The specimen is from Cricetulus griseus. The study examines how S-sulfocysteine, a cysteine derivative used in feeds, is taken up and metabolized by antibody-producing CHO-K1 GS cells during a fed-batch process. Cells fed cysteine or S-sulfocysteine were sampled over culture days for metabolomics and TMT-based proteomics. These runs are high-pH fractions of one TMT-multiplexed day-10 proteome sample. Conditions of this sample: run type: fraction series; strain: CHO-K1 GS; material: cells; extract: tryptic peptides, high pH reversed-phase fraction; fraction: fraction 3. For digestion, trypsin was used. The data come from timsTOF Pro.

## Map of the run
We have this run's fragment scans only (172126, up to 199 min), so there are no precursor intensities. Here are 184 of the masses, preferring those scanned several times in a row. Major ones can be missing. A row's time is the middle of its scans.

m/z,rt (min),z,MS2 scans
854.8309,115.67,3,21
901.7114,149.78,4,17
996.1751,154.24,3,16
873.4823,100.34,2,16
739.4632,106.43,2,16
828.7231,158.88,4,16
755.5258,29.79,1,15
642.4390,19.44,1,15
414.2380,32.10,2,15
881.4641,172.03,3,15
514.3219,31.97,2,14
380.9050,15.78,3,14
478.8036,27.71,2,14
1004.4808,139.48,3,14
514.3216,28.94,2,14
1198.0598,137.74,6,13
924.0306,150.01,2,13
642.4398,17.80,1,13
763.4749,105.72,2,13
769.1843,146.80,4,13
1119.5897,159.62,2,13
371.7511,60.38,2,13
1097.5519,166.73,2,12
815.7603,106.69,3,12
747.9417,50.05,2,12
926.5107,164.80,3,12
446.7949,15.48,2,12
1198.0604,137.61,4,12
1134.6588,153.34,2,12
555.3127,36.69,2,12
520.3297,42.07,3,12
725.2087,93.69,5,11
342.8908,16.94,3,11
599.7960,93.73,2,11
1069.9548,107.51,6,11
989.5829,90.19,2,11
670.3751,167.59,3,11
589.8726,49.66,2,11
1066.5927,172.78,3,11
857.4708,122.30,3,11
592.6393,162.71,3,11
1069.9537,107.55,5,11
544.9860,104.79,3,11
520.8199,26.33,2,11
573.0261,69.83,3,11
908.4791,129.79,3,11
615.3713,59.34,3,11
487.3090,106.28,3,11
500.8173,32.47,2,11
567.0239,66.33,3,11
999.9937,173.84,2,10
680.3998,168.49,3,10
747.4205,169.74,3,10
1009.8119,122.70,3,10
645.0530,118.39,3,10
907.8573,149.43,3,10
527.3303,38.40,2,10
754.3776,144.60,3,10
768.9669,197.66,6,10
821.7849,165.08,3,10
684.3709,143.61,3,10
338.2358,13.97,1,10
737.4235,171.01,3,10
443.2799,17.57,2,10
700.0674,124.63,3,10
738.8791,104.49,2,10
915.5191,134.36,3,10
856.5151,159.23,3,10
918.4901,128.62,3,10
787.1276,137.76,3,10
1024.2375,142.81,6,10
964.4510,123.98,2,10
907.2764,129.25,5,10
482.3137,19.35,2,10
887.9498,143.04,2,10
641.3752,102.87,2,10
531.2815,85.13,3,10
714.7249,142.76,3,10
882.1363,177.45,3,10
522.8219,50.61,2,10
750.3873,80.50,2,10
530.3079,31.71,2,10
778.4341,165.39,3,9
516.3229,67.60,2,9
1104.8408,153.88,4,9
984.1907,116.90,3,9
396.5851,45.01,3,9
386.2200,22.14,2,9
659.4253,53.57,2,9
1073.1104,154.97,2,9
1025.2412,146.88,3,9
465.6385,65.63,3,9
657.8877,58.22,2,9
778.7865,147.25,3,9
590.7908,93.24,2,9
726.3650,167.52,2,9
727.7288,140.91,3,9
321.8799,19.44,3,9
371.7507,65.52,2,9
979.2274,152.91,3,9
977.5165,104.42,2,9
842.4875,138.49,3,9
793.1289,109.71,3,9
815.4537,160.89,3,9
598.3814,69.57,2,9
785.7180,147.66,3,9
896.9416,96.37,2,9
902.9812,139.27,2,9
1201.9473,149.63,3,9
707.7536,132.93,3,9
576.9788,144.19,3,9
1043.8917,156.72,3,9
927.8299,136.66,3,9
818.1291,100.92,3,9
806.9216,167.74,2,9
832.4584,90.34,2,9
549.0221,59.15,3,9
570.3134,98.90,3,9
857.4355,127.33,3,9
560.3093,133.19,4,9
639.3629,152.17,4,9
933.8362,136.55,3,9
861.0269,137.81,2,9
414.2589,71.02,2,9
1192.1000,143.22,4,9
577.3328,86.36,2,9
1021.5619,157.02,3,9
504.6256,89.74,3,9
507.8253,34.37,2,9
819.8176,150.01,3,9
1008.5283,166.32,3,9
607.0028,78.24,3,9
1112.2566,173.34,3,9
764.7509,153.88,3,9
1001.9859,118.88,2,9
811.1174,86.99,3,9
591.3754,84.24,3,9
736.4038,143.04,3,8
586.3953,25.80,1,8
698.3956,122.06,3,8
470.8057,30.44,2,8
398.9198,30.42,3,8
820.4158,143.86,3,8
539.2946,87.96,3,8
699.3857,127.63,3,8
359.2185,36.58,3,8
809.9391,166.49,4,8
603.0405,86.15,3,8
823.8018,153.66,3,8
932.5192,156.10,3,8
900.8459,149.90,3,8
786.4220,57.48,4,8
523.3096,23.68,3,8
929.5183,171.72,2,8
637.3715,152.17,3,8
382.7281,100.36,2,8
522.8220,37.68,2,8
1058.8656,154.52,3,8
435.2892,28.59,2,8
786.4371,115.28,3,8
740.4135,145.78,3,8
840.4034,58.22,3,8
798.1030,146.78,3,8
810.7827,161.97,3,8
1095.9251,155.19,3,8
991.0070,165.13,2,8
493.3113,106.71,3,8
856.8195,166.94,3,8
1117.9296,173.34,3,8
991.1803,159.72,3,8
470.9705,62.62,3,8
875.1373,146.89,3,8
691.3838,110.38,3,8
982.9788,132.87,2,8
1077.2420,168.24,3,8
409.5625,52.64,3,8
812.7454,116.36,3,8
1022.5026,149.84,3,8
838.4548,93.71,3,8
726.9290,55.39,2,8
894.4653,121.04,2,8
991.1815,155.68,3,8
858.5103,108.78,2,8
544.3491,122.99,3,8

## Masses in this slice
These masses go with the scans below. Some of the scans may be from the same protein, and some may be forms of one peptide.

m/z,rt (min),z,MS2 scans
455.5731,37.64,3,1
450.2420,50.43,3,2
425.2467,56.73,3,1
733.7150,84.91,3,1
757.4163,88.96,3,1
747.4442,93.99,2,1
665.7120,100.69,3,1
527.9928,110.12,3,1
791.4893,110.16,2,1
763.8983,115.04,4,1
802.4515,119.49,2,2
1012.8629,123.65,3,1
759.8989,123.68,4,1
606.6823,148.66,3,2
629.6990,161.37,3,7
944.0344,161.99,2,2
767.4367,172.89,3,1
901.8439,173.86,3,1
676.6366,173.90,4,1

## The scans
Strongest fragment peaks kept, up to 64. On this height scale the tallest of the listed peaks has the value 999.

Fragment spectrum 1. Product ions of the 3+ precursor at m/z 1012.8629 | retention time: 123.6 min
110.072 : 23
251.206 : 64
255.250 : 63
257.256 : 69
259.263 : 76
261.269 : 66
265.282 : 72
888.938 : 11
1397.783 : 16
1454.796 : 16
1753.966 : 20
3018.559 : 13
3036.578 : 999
Sequence: (+304.21)-AGSNMLLIGVHGPTTPC(+57.02)EEVSMK(+304.21) (low, 60%)
Protein: Filamin, beta (Flnb, G3HFM4), if the peptide is right
Annotated peaks: y13(2+) (888.938), b11 (1397.783), b12 (1454.796), b15 (1753.966), parent (3036.578), imm(H) (110.072)

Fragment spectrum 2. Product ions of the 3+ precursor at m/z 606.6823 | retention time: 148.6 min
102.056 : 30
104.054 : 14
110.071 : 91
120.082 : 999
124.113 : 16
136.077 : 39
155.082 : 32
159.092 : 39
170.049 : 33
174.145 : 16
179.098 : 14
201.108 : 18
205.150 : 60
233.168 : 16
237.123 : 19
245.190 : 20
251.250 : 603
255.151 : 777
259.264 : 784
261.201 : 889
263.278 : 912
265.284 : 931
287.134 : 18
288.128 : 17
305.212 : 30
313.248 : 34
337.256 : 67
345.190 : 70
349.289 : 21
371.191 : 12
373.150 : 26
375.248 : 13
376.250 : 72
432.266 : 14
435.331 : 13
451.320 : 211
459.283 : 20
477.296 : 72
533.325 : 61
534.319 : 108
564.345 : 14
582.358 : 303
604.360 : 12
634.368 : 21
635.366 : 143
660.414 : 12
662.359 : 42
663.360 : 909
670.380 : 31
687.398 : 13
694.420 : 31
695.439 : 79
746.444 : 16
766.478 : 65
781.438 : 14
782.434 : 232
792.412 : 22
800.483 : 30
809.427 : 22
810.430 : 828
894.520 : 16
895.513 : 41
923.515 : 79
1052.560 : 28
Sequence: (+304.21)-ATGEFIEALMK(+304.21) (high, 99%)
Protein: Chloride channel CLIC-like protein 1 (Clcc1, A0A9J7FA35)
Annotated peaks: y1 (451.320), y2 (582.358), y3 (695.439), y4 (766.478), y5 (895.513), b1 (376.250), b2 (477.296), b3 (534.319), b4 (663.360), b5 (810.430), b6 (923.515), b7 (1052.560), y2-18 (564.345), y9-18(2+) (662.359), b2-18 (459.283), b5-18 (792.412), a4 (635.366), a5 (782.434), imm(E) (102.056), imm(M) (104.054), imm(F) (120.082), tag ion (305.212)

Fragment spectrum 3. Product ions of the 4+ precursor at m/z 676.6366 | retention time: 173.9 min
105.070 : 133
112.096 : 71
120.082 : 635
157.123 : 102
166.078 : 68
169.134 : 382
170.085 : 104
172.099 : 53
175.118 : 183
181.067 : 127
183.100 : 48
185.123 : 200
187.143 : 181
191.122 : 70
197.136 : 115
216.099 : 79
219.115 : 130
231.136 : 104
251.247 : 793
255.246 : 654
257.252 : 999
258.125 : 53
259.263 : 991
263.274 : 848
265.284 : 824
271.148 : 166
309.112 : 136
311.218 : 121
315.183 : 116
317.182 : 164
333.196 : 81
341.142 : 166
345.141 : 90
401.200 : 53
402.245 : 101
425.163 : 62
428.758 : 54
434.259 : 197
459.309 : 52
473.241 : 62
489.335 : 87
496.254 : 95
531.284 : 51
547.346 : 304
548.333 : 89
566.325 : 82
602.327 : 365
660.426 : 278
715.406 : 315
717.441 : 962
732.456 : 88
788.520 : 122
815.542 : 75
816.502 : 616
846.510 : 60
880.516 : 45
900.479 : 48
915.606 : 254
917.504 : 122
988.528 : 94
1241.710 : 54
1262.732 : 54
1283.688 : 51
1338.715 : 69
Sequence: (+304.21)-EIIGVVSQEPVLFATTIAENIR (high, 99%)
Protein: ATP-dependent translocase ABCB1 (ABCB1, P21448) (or a close relative)
Annotated peaks: y1 (175.118), y3 (402.245), y4 (531.284), y5 (602.327), y6 (715.406), y8 (917.504), y9 (988.528), b1 (434.259), b2 (547.346), b3 (660.426), b4 (717.441), b5 (816.502), y8-17 (900.479), b9-18 (1241.710), a5 (788.520), int(SQE) (345.141), imm(F) (120.082)

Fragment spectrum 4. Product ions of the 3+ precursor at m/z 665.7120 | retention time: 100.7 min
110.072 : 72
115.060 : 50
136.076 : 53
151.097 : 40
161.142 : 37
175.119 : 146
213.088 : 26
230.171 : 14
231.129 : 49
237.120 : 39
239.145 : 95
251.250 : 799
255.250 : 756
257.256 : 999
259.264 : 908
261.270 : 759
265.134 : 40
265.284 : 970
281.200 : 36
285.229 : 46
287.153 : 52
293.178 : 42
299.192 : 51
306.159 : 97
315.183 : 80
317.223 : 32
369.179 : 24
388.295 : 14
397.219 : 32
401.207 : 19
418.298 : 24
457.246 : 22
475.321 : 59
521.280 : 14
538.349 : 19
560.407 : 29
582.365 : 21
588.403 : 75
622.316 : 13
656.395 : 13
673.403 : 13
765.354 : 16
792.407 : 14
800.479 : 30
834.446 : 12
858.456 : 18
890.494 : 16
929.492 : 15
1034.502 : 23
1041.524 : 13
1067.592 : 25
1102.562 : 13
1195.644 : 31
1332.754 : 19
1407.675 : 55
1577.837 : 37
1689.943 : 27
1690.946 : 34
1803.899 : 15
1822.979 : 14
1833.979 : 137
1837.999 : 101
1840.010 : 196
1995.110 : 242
Sequence: (+304.21)-LGLPDENK(+304.21)VDMR (fairly high, 90%)
Protein: Chloride channel CLIC-like protein 1 (Clcc1, A0A9J7FA35)
Annotated peaks: y1 (175.119), y2 (306.159), y7 (1195.644), y11 (1577.837), b1 (418.298), b2 (475.321), b3 (588.403), b5 (800.479), b10 (1689.943), a3 (560.407), parent (1995.110), b10 M+1 (1690.946)

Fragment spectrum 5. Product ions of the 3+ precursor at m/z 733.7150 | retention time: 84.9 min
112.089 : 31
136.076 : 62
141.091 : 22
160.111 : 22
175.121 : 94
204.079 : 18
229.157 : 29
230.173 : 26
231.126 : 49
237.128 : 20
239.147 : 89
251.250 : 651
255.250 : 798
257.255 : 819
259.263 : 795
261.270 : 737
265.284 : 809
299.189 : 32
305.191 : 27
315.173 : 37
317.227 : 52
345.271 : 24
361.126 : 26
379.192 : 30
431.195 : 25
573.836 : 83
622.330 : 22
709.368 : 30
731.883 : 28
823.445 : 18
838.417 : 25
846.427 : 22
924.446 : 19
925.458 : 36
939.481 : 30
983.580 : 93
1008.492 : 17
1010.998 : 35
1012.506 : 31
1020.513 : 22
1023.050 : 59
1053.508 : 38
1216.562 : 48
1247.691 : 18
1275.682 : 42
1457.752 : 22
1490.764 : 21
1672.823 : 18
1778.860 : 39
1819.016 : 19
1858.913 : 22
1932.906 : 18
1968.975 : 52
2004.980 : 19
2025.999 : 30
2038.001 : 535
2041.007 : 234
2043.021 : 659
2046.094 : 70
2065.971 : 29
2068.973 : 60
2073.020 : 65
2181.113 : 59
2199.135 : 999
Sequence: (+304.21)-MK(+304.21)DYESQSNSVFR (fairly high, 90%)
Protein: Chloride channel CLIC-like protein 1 (Clcc1, A0A9J7FA35)
Annotated peaks: y1 (175.121), y5 (622.330), y6 (709.368), y8 (924.446), y9 (1053.508), y10 (1216.562), b3 (983.580), b4(2+) (573.836), b5 (1275.682), b7 (1490.764), b9(2+) (846.427), b10 (1778.860), b11(2+) (939.481), a5 (1247.691), parent (2199.135), imm(Y) (136.076)

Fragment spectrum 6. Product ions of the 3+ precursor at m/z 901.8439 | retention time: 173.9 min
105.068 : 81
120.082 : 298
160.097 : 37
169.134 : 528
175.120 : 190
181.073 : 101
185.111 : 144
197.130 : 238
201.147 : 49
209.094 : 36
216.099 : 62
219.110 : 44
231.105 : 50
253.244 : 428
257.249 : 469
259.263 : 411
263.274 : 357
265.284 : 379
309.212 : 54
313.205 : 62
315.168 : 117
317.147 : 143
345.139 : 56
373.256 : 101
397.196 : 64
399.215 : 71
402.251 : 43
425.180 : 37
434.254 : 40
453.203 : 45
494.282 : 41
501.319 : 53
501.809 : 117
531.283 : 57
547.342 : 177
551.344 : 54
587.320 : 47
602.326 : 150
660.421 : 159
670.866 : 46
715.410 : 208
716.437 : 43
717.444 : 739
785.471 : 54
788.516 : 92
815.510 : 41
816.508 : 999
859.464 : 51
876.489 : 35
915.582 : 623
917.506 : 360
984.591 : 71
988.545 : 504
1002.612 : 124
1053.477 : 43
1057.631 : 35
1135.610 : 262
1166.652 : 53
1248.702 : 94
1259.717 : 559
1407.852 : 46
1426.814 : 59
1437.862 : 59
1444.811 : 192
Same neutral mass as scan 3, in a different charge state and at about the same time. Shared peaks include that scan's b5, y1, y3, y4, y5, y6, y8 and y9.
Sequence: (+304.21)-EIIGVVSQEPVLFATTIAENIR (high, 99%)
Protein: ATP-dependent translocase ABCB1 (ABCB1, P21448) (or a close relative)
Annotated peaks: y1 (175.120), y3 (402.251), y4 (531.283), y5 (602.326), y6 (715.410), y8 (917.506), y9 (988.545), y10 (1135.610), y11 (1248.702), y13 (1444.811), b1 (434.254), b2 (547.342), b3 (660.421), b4 (717.444), b5 (816.508), b6 (915.582), b7 (1002.612), b9 (1259.717), y13-18 (1426.814), b7-18 (984.591), a5 (788.516), int(PV-28) (169.134), int(PV) (197.130), int(SQ) (216.099), int(VSQ) (315.168), int(SQE) (345.139), imm(F) (120.082)

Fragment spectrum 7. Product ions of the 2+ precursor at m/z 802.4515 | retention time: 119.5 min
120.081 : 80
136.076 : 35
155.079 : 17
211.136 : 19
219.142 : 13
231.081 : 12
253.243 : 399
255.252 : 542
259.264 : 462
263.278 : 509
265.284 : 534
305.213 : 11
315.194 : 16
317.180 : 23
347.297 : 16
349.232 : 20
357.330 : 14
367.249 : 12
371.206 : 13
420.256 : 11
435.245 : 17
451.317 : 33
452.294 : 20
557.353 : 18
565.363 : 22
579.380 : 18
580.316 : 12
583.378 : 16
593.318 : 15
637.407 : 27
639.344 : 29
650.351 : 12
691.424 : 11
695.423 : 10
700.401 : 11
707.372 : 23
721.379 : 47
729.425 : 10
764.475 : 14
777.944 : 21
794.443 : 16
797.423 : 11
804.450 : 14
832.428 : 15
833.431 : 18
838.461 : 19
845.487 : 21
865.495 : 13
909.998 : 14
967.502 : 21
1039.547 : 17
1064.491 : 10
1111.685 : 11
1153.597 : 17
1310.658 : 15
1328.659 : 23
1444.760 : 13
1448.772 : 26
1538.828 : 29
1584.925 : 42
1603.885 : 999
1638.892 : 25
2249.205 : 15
Sequence: (+304.21)-FLSGEEWK(+304.21) (fairly high, 90%)
Protein: Chloride channel CLIC-like protein 1 (Clcc1, A0A9J7FA35)
Annotated peaks: y1 (451.317), y2 (637.407), y6 (1039.547), b2 (565.363), b5 (838.461), b6 (967.502), b7 (1153.597), parent (1603.885), imm(F) (120.081), tag ion (305.213)

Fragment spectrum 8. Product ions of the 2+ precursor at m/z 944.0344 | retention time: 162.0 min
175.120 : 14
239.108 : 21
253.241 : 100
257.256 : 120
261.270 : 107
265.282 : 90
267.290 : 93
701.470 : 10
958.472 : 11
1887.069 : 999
Sequence: (+304.21)-LLGILDVENIPC(+57.02)AR (low, 60%)
Protein: Cytochrome c oxidase assembly protein COX20, mitochondrial (LOC113836095, A0A8C2N6Q5), if the peptide is right
Annotated peaks: y1 (175.120), y8 (958.472), parent (1887.069)

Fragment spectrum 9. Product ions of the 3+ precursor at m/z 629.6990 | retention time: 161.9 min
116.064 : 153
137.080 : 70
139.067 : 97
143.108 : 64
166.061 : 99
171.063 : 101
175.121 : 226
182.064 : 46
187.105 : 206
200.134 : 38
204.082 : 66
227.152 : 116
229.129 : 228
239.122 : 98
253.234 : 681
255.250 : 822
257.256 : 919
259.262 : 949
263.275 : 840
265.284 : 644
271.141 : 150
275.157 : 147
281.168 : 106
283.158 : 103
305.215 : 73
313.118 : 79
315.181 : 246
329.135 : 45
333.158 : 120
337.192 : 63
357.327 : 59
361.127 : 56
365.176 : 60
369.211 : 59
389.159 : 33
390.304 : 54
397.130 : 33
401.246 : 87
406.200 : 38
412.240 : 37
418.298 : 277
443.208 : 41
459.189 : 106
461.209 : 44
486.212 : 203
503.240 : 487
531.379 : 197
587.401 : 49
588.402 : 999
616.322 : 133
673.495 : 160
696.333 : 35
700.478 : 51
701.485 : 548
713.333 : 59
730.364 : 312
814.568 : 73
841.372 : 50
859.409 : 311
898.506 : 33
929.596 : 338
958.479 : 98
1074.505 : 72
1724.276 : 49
Sequence: (+304.21)-LLGILDVENIPC(+57.02)AR (fairly high, 90%)
Protein: Cytochrome c oxidase assembly protein COX20, mitochondrial (LOC113836095, A0A8C2N6Q5)
Annotated peaks: y1 (175.121), y4 (503.240), y5 (616.322), y6 (730.364), y7 (859.409), y8 (958.479), b1 (418.298), b2 (531.379), b3 (588.402), b4 (701.485), b5 (814.568), b6 (929.596), y2-17 (229.129), y3-17 (389.159), y4-17 (486.212), y6-17 (713.333), a1 (390.304), a4 (673.495), tag ion (305.215)

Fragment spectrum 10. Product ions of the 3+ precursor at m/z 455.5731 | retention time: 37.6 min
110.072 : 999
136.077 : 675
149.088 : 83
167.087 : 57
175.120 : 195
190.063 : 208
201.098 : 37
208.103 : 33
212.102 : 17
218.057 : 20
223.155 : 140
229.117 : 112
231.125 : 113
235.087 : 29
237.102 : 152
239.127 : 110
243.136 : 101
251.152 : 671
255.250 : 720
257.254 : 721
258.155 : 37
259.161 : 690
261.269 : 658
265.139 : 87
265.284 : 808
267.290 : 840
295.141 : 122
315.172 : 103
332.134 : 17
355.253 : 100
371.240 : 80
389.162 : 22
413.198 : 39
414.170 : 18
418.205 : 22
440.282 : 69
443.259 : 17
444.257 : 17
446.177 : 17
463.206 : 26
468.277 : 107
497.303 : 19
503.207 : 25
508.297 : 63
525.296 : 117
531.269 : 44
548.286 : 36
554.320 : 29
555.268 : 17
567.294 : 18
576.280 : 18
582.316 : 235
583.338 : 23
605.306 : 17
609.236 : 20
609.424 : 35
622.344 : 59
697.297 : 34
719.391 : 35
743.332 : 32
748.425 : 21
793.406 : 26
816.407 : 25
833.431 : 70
Sequence: (+304.21)-YGGPNHIM(+15.99)R (fairly high, 90%)
Protein: Filamin, beta (Flnb, G3HFM4)
Annotated peaks: y1 (175.120), b1 (468.277), b2 (525.296), b3 (582.316), b5 (793.406), y2-64 (258.155), y3-64 (371.240), y3-17 (418.205), y4-64 (508.297), y4-17 (555.268), y6-64 (719.391), y8-64 (833.431), a1 (440.282), a2 (497.303), a3 (554.320), int(GGP) (212.102), imm(H) (110.072), imm(Y) (136.077)

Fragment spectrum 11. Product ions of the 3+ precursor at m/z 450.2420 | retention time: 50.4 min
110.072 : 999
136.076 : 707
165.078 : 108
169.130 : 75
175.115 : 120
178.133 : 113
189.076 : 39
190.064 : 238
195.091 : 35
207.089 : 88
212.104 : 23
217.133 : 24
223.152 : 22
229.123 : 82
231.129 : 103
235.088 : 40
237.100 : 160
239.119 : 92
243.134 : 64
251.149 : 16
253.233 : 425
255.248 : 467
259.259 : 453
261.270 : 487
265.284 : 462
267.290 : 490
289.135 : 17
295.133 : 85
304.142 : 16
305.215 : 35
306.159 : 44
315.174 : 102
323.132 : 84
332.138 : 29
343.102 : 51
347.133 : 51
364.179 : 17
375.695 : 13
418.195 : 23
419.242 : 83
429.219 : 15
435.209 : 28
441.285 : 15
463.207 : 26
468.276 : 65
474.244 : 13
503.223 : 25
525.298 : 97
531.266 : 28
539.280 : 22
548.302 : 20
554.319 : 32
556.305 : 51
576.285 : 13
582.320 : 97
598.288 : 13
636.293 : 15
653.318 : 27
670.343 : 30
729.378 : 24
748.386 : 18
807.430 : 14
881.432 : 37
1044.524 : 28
Relative to scan 10, this peptide measures about 15.99 Da lighter. Shared peaks include scan 10's b1, b2 and b3.
Sequence: (+304.21)-YGGPNHIMR (high, 99%)
Protein: Filamin, beta (Flnb, G3HFM4)
Annotated peaks: y2 (306.159), y3 (419.242), y4 (556.305), y5 (670.343), y8 (881.432), b1 (468.276), b2 (525.298), b3 (582.320), y2-17 (289.135), y4-17 (539.280), y5-17 (653.318), a3 (554.319), int(GGP) (212.104), imm(H) (110.072), imm(Y) (136.076), tag ion (305.215)

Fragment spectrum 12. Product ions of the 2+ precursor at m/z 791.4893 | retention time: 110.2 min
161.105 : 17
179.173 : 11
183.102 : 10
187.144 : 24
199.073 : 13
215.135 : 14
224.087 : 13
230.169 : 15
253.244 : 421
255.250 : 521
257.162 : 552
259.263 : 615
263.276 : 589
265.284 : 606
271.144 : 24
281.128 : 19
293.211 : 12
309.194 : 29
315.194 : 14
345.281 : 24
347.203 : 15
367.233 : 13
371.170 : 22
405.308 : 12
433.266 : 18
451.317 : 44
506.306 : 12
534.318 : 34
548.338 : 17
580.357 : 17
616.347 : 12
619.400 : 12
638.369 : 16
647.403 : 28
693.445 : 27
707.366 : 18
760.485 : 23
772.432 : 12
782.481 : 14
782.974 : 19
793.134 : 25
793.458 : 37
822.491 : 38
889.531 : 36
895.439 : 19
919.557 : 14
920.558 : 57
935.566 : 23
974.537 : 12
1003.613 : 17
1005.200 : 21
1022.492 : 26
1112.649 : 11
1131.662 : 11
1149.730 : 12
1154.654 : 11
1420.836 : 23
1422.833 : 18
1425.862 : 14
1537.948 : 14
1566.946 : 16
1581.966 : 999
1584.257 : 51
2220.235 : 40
Sequence: (+304.21)-QTLLEIEK(+304.21) (fairly high, 90%)
Protein: Chloride channel CLIC-like protein 1 (Clcc1, A0A9J7FA35)
Annotated peaks: y1 (451.317), y2 (580.357), y3 (693.445), y4 (822.491), y5 (935.566), b1 (433.266), b2 (534.318), b3 (647.403), b4 (760.485), b5 (889.531), b7 (1131.662), a3 (619.400), parent-18(2+) (782.481), parent-17(2+) (782.974), parent (1581.966)

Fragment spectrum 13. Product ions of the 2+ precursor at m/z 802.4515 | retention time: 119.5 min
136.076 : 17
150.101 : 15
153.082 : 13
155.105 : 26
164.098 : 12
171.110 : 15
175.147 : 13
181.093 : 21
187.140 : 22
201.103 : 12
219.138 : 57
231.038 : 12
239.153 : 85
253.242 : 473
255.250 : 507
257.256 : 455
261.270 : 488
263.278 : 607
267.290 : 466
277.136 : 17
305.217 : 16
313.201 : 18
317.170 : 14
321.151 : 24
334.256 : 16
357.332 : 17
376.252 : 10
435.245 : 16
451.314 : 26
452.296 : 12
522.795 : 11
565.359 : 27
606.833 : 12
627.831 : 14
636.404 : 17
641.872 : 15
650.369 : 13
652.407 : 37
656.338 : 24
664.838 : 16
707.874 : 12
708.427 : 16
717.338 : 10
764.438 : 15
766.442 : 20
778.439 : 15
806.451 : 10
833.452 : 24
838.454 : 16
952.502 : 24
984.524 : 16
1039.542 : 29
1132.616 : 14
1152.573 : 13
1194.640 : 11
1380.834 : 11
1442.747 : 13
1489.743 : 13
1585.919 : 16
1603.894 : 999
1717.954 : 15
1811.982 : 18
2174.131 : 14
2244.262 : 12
Same precursor as scan 7 and at about the same time. Shared peaks include that scan's b2, b5, y1 and y6.
Sequence: (+304.21)-FLSGEEWK(+304.21) (fairly high, 90%)
Protein: Chloride channel CLIC-like protein 1 (Clcc1, A0A9J7FA35)
Annotated peaks: y1 (451.314), y3 (766.442), y5 (952.502), y6 (1039.542), b2 (565.359), b3 (652.407), b5 (838.454), parent (1603.894)

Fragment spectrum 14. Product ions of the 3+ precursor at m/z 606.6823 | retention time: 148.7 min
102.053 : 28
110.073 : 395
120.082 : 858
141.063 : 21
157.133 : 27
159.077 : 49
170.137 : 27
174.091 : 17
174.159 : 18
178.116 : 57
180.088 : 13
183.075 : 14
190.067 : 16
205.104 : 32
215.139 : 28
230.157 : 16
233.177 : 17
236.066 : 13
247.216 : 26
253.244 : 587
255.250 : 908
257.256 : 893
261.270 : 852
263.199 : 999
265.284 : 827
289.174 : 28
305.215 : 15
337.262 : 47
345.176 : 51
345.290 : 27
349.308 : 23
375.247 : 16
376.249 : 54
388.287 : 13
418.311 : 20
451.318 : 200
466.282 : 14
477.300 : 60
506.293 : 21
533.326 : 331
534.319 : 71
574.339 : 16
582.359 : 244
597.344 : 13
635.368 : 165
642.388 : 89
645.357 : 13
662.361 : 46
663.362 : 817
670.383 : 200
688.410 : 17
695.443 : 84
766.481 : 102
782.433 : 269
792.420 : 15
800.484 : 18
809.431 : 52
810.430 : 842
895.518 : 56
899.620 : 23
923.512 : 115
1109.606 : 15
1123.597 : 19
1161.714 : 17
Same precursor as scan 2 and at about the same time. Recurring here: scan 2's b4, b5, b6, y1, y2, y3, y4 and y5.
Sequence: (+304.21)-ATGEFIEALMK(+304.21) (high, 99%)
Protein: Chloride channel CLIC-like protein 1 (Clcc1, A0A9J7FA35)
Annotated peaks: y1 (451.318), y2 (582.359), y3 (695.443), y4 (766.481), y5 (895.518), b1 (376.249), b2 (477.300), b3 (534.319), b4 (663.362), b5 (810.430), b6 (923.512), b8 (1123.597), y9-18(2+) (662.361), b4-18 (645.357), b5-18 (792.420), a4 (635.368), a5 (782.433), imm(F) (120.082), tag ion (305.215)

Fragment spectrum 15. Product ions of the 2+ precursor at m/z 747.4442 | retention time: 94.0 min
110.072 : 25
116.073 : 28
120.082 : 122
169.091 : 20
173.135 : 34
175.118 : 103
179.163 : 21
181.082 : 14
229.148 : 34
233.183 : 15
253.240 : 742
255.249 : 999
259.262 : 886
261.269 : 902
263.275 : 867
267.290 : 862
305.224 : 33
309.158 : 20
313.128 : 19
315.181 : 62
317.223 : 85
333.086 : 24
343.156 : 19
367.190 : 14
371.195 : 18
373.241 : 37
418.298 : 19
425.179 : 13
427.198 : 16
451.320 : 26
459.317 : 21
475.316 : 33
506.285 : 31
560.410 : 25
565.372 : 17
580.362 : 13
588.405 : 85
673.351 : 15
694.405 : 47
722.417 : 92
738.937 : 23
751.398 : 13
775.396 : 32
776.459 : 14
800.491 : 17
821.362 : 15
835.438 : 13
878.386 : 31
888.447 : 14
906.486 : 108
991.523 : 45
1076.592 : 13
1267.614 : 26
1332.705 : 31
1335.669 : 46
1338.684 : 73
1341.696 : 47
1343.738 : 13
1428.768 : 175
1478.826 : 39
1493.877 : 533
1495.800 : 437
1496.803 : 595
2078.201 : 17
Relative to scan 4, the neutral mass is about 501.24 Da lighter. The peaks in common include that scan's b1, b2, b3 and b5. Shifted by that mass: that scan's y7 to 694.405 (y3 here), y11 to 1076.592 (y7 here).
Sequence: (+304.21)-LGLPDENK(+304.21) (fairly high, 90%)
Protein: Chloride channel CLIC-like protein 1 (Clcc1, A0A9J7FA35)
Annotated peaks: y1 (451.320), y3 (694.405), y5 (906.486), y7 (1076.592), b1 (418.298), b2 (475.316), b3 (588.405), b5 (800.491), a3 (560.410), parent-17(2+) (738.937), parent (1493.877)

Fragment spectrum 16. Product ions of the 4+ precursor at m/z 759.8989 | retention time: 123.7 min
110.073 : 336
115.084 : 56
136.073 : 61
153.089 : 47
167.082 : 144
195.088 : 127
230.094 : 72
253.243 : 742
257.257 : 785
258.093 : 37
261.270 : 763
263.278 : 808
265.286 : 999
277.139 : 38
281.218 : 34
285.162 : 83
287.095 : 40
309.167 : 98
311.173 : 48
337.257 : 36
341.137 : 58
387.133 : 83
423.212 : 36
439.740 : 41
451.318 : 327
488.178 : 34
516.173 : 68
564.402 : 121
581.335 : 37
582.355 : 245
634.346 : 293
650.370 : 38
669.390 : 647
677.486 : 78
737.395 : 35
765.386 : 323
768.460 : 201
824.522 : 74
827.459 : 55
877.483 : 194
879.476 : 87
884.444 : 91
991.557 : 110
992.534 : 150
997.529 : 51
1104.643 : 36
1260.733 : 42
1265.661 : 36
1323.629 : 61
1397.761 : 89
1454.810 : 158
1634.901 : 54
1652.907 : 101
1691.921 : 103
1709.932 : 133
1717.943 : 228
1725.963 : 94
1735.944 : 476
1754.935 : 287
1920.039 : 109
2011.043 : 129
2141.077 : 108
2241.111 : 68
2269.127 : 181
Sequence: (+304.21)-AGSNMLLIGVHGPTTPC(+57.02)EEVSMK(+304.21) (high, 99%)
Protein: Filamin, beta (Flnb, G3HFM4)
Annotated peaks: y1 (451.318), y2 (582.355), y3 (669.390), y4 (768.460), b4 (634.346), b5 (765.386), b7 (991.557), b8 (1104.643), b10 (1260.733), b12 (1454.810), b14 (1652.907), b15(2+) (877.483), b17 (2011.043), b19 (2269.127), y17-18 (2141.077), b14-18 (1634.901), b15-18 (1735.944), a5 (737.395), int(PC(+57.02)E) (387.133), int(TPC(+57.02)E) (488.178), int(PC(+57.02)EE) (516.173), imm(H) (110.073)

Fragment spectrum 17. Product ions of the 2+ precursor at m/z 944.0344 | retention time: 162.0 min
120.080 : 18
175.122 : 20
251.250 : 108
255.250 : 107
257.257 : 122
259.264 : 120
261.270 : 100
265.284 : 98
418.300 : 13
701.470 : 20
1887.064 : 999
Sequence: (+304.21)-LLGILDVENIPC(+57.02)AR (low, 60%)
Protein: Cytochrome c oxidase assembly protein COX20, mitochondrial (LOC113836095, A0A8C2N6Q5), if the peptide is right
Annotated peaks: y1 (175.122), b1 (418.300), parent (1887.064)

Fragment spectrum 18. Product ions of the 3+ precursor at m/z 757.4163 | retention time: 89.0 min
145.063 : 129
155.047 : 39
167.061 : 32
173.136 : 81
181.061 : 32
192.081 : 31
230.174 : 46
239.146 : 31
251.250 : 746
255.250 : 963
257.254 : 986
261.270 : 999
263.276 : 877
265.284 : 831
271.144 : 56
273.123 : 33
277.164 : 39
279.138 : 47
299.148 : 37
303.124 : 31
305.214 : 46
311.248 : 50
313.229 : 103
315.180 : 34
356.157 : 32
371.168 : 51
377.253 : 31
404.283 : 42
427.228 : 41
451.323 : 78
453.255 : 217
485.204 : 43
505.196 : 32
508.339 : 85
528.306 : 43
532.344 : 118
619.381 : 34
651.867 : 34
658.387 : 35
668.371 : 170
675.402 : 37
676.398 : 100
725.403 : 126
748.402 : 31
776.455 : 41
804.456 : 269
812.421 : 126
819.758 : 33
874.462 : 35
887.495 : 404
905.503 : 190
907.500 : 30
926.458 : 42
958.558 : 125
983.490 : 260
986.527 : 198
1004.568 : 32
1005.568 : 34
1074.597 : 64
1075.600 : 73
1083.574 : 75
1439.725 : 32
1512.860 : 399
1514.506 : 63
Sequence: (+304.21)-VQSGQTVALVGNSGC(+57.02)GK(+304.21) (high, 99%)
Protein: ATP-dependent translocase ABCB1 (ABCB1, P21448) (or a close relative)
Annotated peaks: y1 (451.323), y2 (508.339), y3 (668.371), y4 (725.403), y5 (812.421), y6 (926.458), y7 (983.490), b1 (404.283), b2 (532.344), b3 (619.381), b4 (676.398), b5 (804.456), b6 (905.503), b7 (1004.568), b8 (1075.600), b4-18 (658.387), b6-18 (887.495), a5 (776.455), tag ion (305.214), b7 M+1 (1005.568)

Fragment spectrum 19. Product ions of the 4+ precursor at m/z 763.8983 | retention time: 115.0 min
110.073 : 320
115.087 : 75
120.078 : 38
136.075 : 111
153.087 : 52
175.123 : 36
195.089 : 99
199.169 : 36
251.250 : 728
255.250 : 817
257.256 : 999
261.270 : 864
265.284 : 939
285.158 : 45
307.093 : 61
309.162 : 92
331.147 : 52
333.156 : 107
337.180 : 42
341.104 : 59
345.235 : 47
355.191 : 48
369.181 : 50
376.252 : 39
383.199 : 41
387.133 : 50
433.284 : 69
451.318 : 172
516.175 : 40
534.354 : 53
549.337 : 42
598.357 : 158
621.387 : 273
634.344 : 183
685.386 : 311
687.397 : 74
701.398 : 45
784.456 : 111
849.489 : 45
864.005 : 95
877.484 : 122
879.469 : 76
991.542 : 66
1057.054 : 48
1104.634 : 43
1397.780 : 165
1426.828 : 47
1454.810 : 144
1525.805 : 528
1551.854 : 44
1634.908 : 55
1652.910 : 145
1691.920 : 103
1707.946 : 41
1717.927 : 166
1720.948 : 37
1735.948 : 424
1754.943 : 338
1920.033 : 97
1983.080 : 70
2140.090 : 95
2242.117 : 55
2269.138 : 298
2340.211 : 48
Relative to scan 16, the neutral mass is about 16.00 Da heavier. The peaks in common include that scan's b4, b7, b8, b12, b14, b15(2+), b19 and y1. Shifted by that mass: that scan's y2 to 598.357, y3 to 685.386, y4 to 784.456.
Sequence: (+304.21)-AGSNMLLIGVHGPTTPC(+57.02)EEVSM(+15.99)K(+304.21) (high, 99%)
Protein: Filamin, beta (Flnb, G3HFM4)
Annotated peaks: y1 (451.318), y2 (598.357), y3 (685.386), y4 (784.456), b1 (376.252), b4 (634.344), b7 (991.542), b8 (1104.634), b11 (1397.780), b12 (1454.810), b13 (1551.854), b14 (1652.910), b15(2+) (877.484), b18 (2140.090), b19 (2269.138), y2-64 (534.354), y3-64 (621.387), b14-18 (1634.908), b15-18 (1735.948), int(PC(+57.02)E) (387.133), int(PC(+57.02)EE) (516.175), imm(H) (110.073)

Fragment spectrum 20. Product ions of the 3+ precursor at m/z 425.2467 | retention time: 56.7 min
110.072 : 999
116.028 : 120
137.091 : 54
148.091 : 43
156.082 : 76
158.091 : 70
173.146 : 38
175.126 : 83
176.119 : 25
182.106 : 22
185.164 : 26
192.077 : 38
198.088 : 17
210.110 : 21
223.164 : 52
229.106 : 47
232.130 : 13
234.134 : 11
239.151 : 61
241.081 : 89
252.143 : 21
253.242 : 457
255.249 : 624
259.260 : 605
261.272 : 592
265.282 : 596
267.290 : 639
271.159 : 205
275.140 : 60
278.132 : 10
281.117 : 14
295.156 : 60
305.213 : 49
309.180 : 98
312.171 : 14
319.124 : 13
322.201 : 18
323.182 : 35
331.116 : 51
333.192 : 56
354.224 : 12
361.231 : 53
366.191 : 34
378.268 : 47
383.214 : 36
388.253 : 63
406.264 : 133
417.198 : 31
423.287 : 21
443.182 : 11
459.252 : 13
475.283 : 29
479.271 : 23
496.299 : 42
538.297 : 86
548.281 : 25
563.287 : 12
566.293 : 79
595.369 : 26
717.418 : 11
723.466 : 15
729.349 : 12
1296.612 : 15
Sequence: (+304.21)-TC(+57.02)IVIAHR (fairly high, 90%)
Protein: ATP-dependent translocase ABCB1 (ABCB1, P21448) (or a close relative)
Annotated peaks: y3 (383.214), y4 (496.299), y5 (595.369), b1 (406.264), b2 (566.293), y1-17 (158.091), y2-17 (295.156), y3-17 (366.191), y4-17 (479.271), b2-18 (548.281), a1 (378.268), a2 (538.297), imm(H) (110.072), tag ion (305.213)

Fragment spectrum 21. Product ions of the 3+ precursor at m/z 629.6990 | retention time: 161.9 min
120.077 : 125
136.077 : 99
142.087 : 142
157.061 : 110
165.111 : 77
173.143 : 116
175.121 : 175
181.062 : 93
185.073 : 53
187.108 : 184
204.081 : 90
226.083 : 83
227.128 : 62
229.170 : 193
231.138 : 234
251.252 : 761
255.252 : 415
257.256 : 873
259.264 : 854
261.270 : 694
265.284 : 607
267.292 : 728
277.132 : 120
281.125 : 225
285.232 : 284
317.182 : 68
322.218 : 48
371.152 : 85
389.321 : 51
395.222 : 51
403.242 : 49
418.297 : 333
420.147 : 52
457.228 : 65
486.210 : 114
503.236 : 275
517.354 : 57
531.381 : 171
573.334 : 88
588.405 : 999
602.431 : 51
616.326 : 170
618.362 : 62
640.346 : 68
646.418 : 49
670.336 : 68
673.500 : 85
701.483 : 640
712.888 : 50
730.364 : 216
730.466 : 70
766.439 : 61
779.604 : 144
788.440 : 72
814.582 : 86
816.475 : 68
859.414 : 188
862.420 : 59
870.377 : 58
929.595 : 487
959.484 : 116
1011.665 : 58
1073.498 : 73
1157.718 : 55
Same precursor as scan 9 and at about the same time. Recurring here: that scan's b4, b5, b6, y1, y4, y5, y6 and y7.
Sequence: (+304.21)-LLGILDVENIPC(+57.02)AR (fairly high, 90%)
Protein: Cytochrome c oxidase assembly protein COX20, mitochondrial (LOC113836095, A0A8C2N6Q5)
Annotated peaks: y1 (175.121), y4 (503.236), y5 (616.326), y6 (730.364), y7 (859.414), y9 (1073.498), b1 (418.297), b2 (531.381), b3 (588.405), b4 (701.483), b5 (814.582), b6 (929.595), b8 (1157.718), y4-17 (486.210), y12-17(2+) (670.336), int(LDVE) (457.228)

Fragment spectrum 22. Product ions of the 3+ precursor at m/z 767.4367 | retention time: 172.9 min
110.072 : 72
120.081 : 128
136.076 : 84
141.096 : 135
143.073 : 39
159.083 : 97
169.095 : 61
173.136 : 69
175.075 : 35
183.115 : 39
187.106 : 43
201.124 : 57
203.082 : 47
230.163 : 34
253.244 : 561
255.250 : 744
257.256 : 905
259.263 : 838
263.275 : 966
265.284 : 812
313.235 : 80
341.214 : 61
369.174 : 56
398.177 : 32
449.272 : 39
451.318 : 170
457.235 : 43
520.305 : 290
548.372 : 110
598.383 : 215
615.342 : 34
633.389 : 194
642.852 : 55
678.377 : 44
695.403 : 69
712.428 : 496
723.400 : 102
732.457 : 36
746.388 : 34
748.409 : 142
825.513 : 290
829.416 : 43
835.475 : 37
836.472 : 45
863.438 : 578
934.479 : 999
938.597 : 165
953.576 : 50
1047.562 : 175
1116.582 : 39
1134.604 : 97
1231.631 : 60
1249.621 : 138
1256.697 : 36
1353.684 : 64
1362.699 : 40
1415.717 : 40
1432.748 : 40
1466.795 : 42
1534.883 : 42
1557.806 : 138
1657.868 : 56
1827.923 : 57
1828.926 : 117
Sequence: (+304.21)-SGALDDALSDILINFK(+304.21) (high, 99%)
Protein: Chloride channel CLIC-like protein 1 (Clcc1, A0A9J7FA35)
Annotated peaks: y1 (451.318), y2 (598.383), y3 (712.428), y4 (825.513), y5 (938.597), b2 (449.272), b3 (520.305), b4 (633.389), b5 (748.409), b6 (863.438), b7 (934.479), b8 (1047.562), b9 (1134.604), b10 (1249.621), b11 (1362.699), y3-17 (695.403), y11-18 (1534.883), b9-18 (1116.582), imm(F) (120.081)

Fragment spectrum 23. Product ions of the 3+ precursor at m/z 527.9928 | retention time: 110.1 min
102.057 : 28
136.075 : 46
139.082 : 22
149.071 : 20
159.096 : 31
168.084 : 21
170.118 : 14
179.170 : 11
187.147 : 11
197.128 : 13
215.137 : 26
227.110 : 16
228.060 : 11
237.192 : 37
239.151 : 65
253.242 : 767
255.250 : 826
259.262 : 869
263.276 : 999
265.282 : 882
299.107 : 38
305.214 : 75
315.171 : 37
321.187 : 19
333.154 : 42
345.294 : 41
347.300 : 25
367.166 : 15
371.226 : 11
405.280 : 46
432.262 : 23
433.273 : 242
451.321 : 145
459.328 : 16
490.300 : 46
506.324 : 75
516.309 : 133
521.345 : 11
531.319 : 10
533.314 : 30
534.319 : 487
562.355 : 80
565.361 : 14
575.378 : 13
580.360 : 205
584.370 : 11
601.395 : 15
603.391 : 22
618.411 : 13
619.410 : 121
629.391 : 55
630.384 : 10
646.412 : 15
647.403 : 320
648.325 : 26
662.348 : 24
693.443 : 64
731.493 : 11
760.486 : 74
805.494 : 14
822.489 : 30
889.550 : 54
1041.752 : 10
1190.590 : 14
The same neutral mass as scan 12, at another charge and at about the same time. The peaks in common include scan 12's b1, b2, b3, b4, y1, y2, y3 and y4.
Sequence: (+304.21)-QTLLEIEK(+304.21) (high, 99%)
Protein: Chloride channel CLIC-like protein 1 (Clcc1, A0A9J7FA35)
Annotated peaks: y1 (451.321), y2 (580.360), y3 (693.443), y4 (822.489), b1 (433.273), b2 (534.319), b3 (647.403), b4 (760.486), y2-18 (562.355), b2-18 (516.309), b3-18 (629.391), b3-17 (630.384), a1 (405.280), a2 (506.324), a3 (619.410), tag ion (305.214)

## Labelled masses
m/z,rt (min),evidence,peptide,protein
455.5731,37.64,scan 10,(+304.21)-YGGPNHIM(+15.99)R,Flnb
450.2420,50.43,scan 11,(+304.21)-YGGPNHIMR,Flnb
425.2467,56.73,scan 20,(+304.21)-TC(+57.02)IVIAHR,ABCB1 (or a close relative)
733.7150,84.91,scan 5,(+304.21)-MK(+304.21)DYESQSNSVFR,Clcc1
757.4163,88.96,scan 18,(+304.21)-VQSGQTVALVGNSGC(+57.02)GK(+304.21),ABCB1 (or a close relative)
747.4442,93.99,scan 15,(+304.21)-LGLPDENK(+304.21),Clcc1
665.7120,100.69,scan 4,(+304.21)-LGLPDENK(+304.21)VDMR,Clcc1
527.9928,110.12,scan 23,(+304.21)-QTLLEIEK(+304.21),Clcc1
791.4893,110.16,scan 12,(+304.21)-QTLLEIEK(+304.21),Clcc1
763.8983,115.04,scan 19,(+304.21)-AGSNMLLIGVHGPTTPC(+57.02)EEVSM(+15.99)K(+304.21),Flnb
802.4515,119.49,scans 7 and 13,(+304.21)-FLSGEEWK(+304.21),Clcc1
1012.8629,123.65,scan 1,(+304.21)-AGSNMLLIGVHGPTTPC(+57.02)EEVSMK(+304.21) (uncertain),"Flnb, if the peptide is right"
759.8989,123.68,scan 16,(+304.21)-AGSNMLLIGVHGPTTPC(+57.02)EEVSMK(+304.21),Flnb
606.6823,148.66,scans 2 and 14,(+304.21)-ATGEFIEALMK(+304.21),Clcc1
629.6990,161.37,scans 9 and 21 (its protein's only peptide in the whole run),(+304.21)-LLGILDVENIPC(+57.02)AR,"Cytochrome c oxidase assembly protein COX20, mitochondrial (A0A8C2N6Q5) (rests on one peptide)"
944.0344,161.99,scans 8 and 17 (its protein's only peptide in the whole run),(+304.21)-LLGILDVENIPC(+57.02)AR (uncertain),"Cytochrome c oxidase assembly protein COX20, mitochondrial (A0A8C2N6Q5), if the peptide is right (rests on one peptide)"
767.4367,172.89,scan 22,(+304.21)-SGALDDALSDILINFK(+304.21),Clcc1
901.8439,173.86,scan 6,(+304.21)-EIIGVVSQEPVLFATTIAENIR,ABCB1 (or a close relative)
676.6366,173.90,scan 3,(+304.21)-EIIGVVSQEPVLFATTIAENIR,ABCB1 (or a close relative)

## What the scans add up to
- Scans 2, 4, 5, 7, 12, 13, 14, 15, 22 and 23: 7 peptides of Chloride channel CLIC-like protein 1 (Clcc1, A0A9J7FA35). These scans cover residues 118-130, 143-154, 164-195 and 351-361 of its 575 residues.
- Scans 3, 6, 18 and 20: 3 peptides of ATP-dependent translocase ABCB1 (ABCB1, P21448). These scans cover residues 414-430, 465-486 and 1223-1230 of its 1276 residues. Each could also come from a close relative.
- Scans 10, 11, 16 and 19: 2 peptides of Filamin, beta (Flnb, G3HFM4). These scans cover residues 2456-2464 and 2540-2562 of its 2602 residues. Scan 1 may belong here too.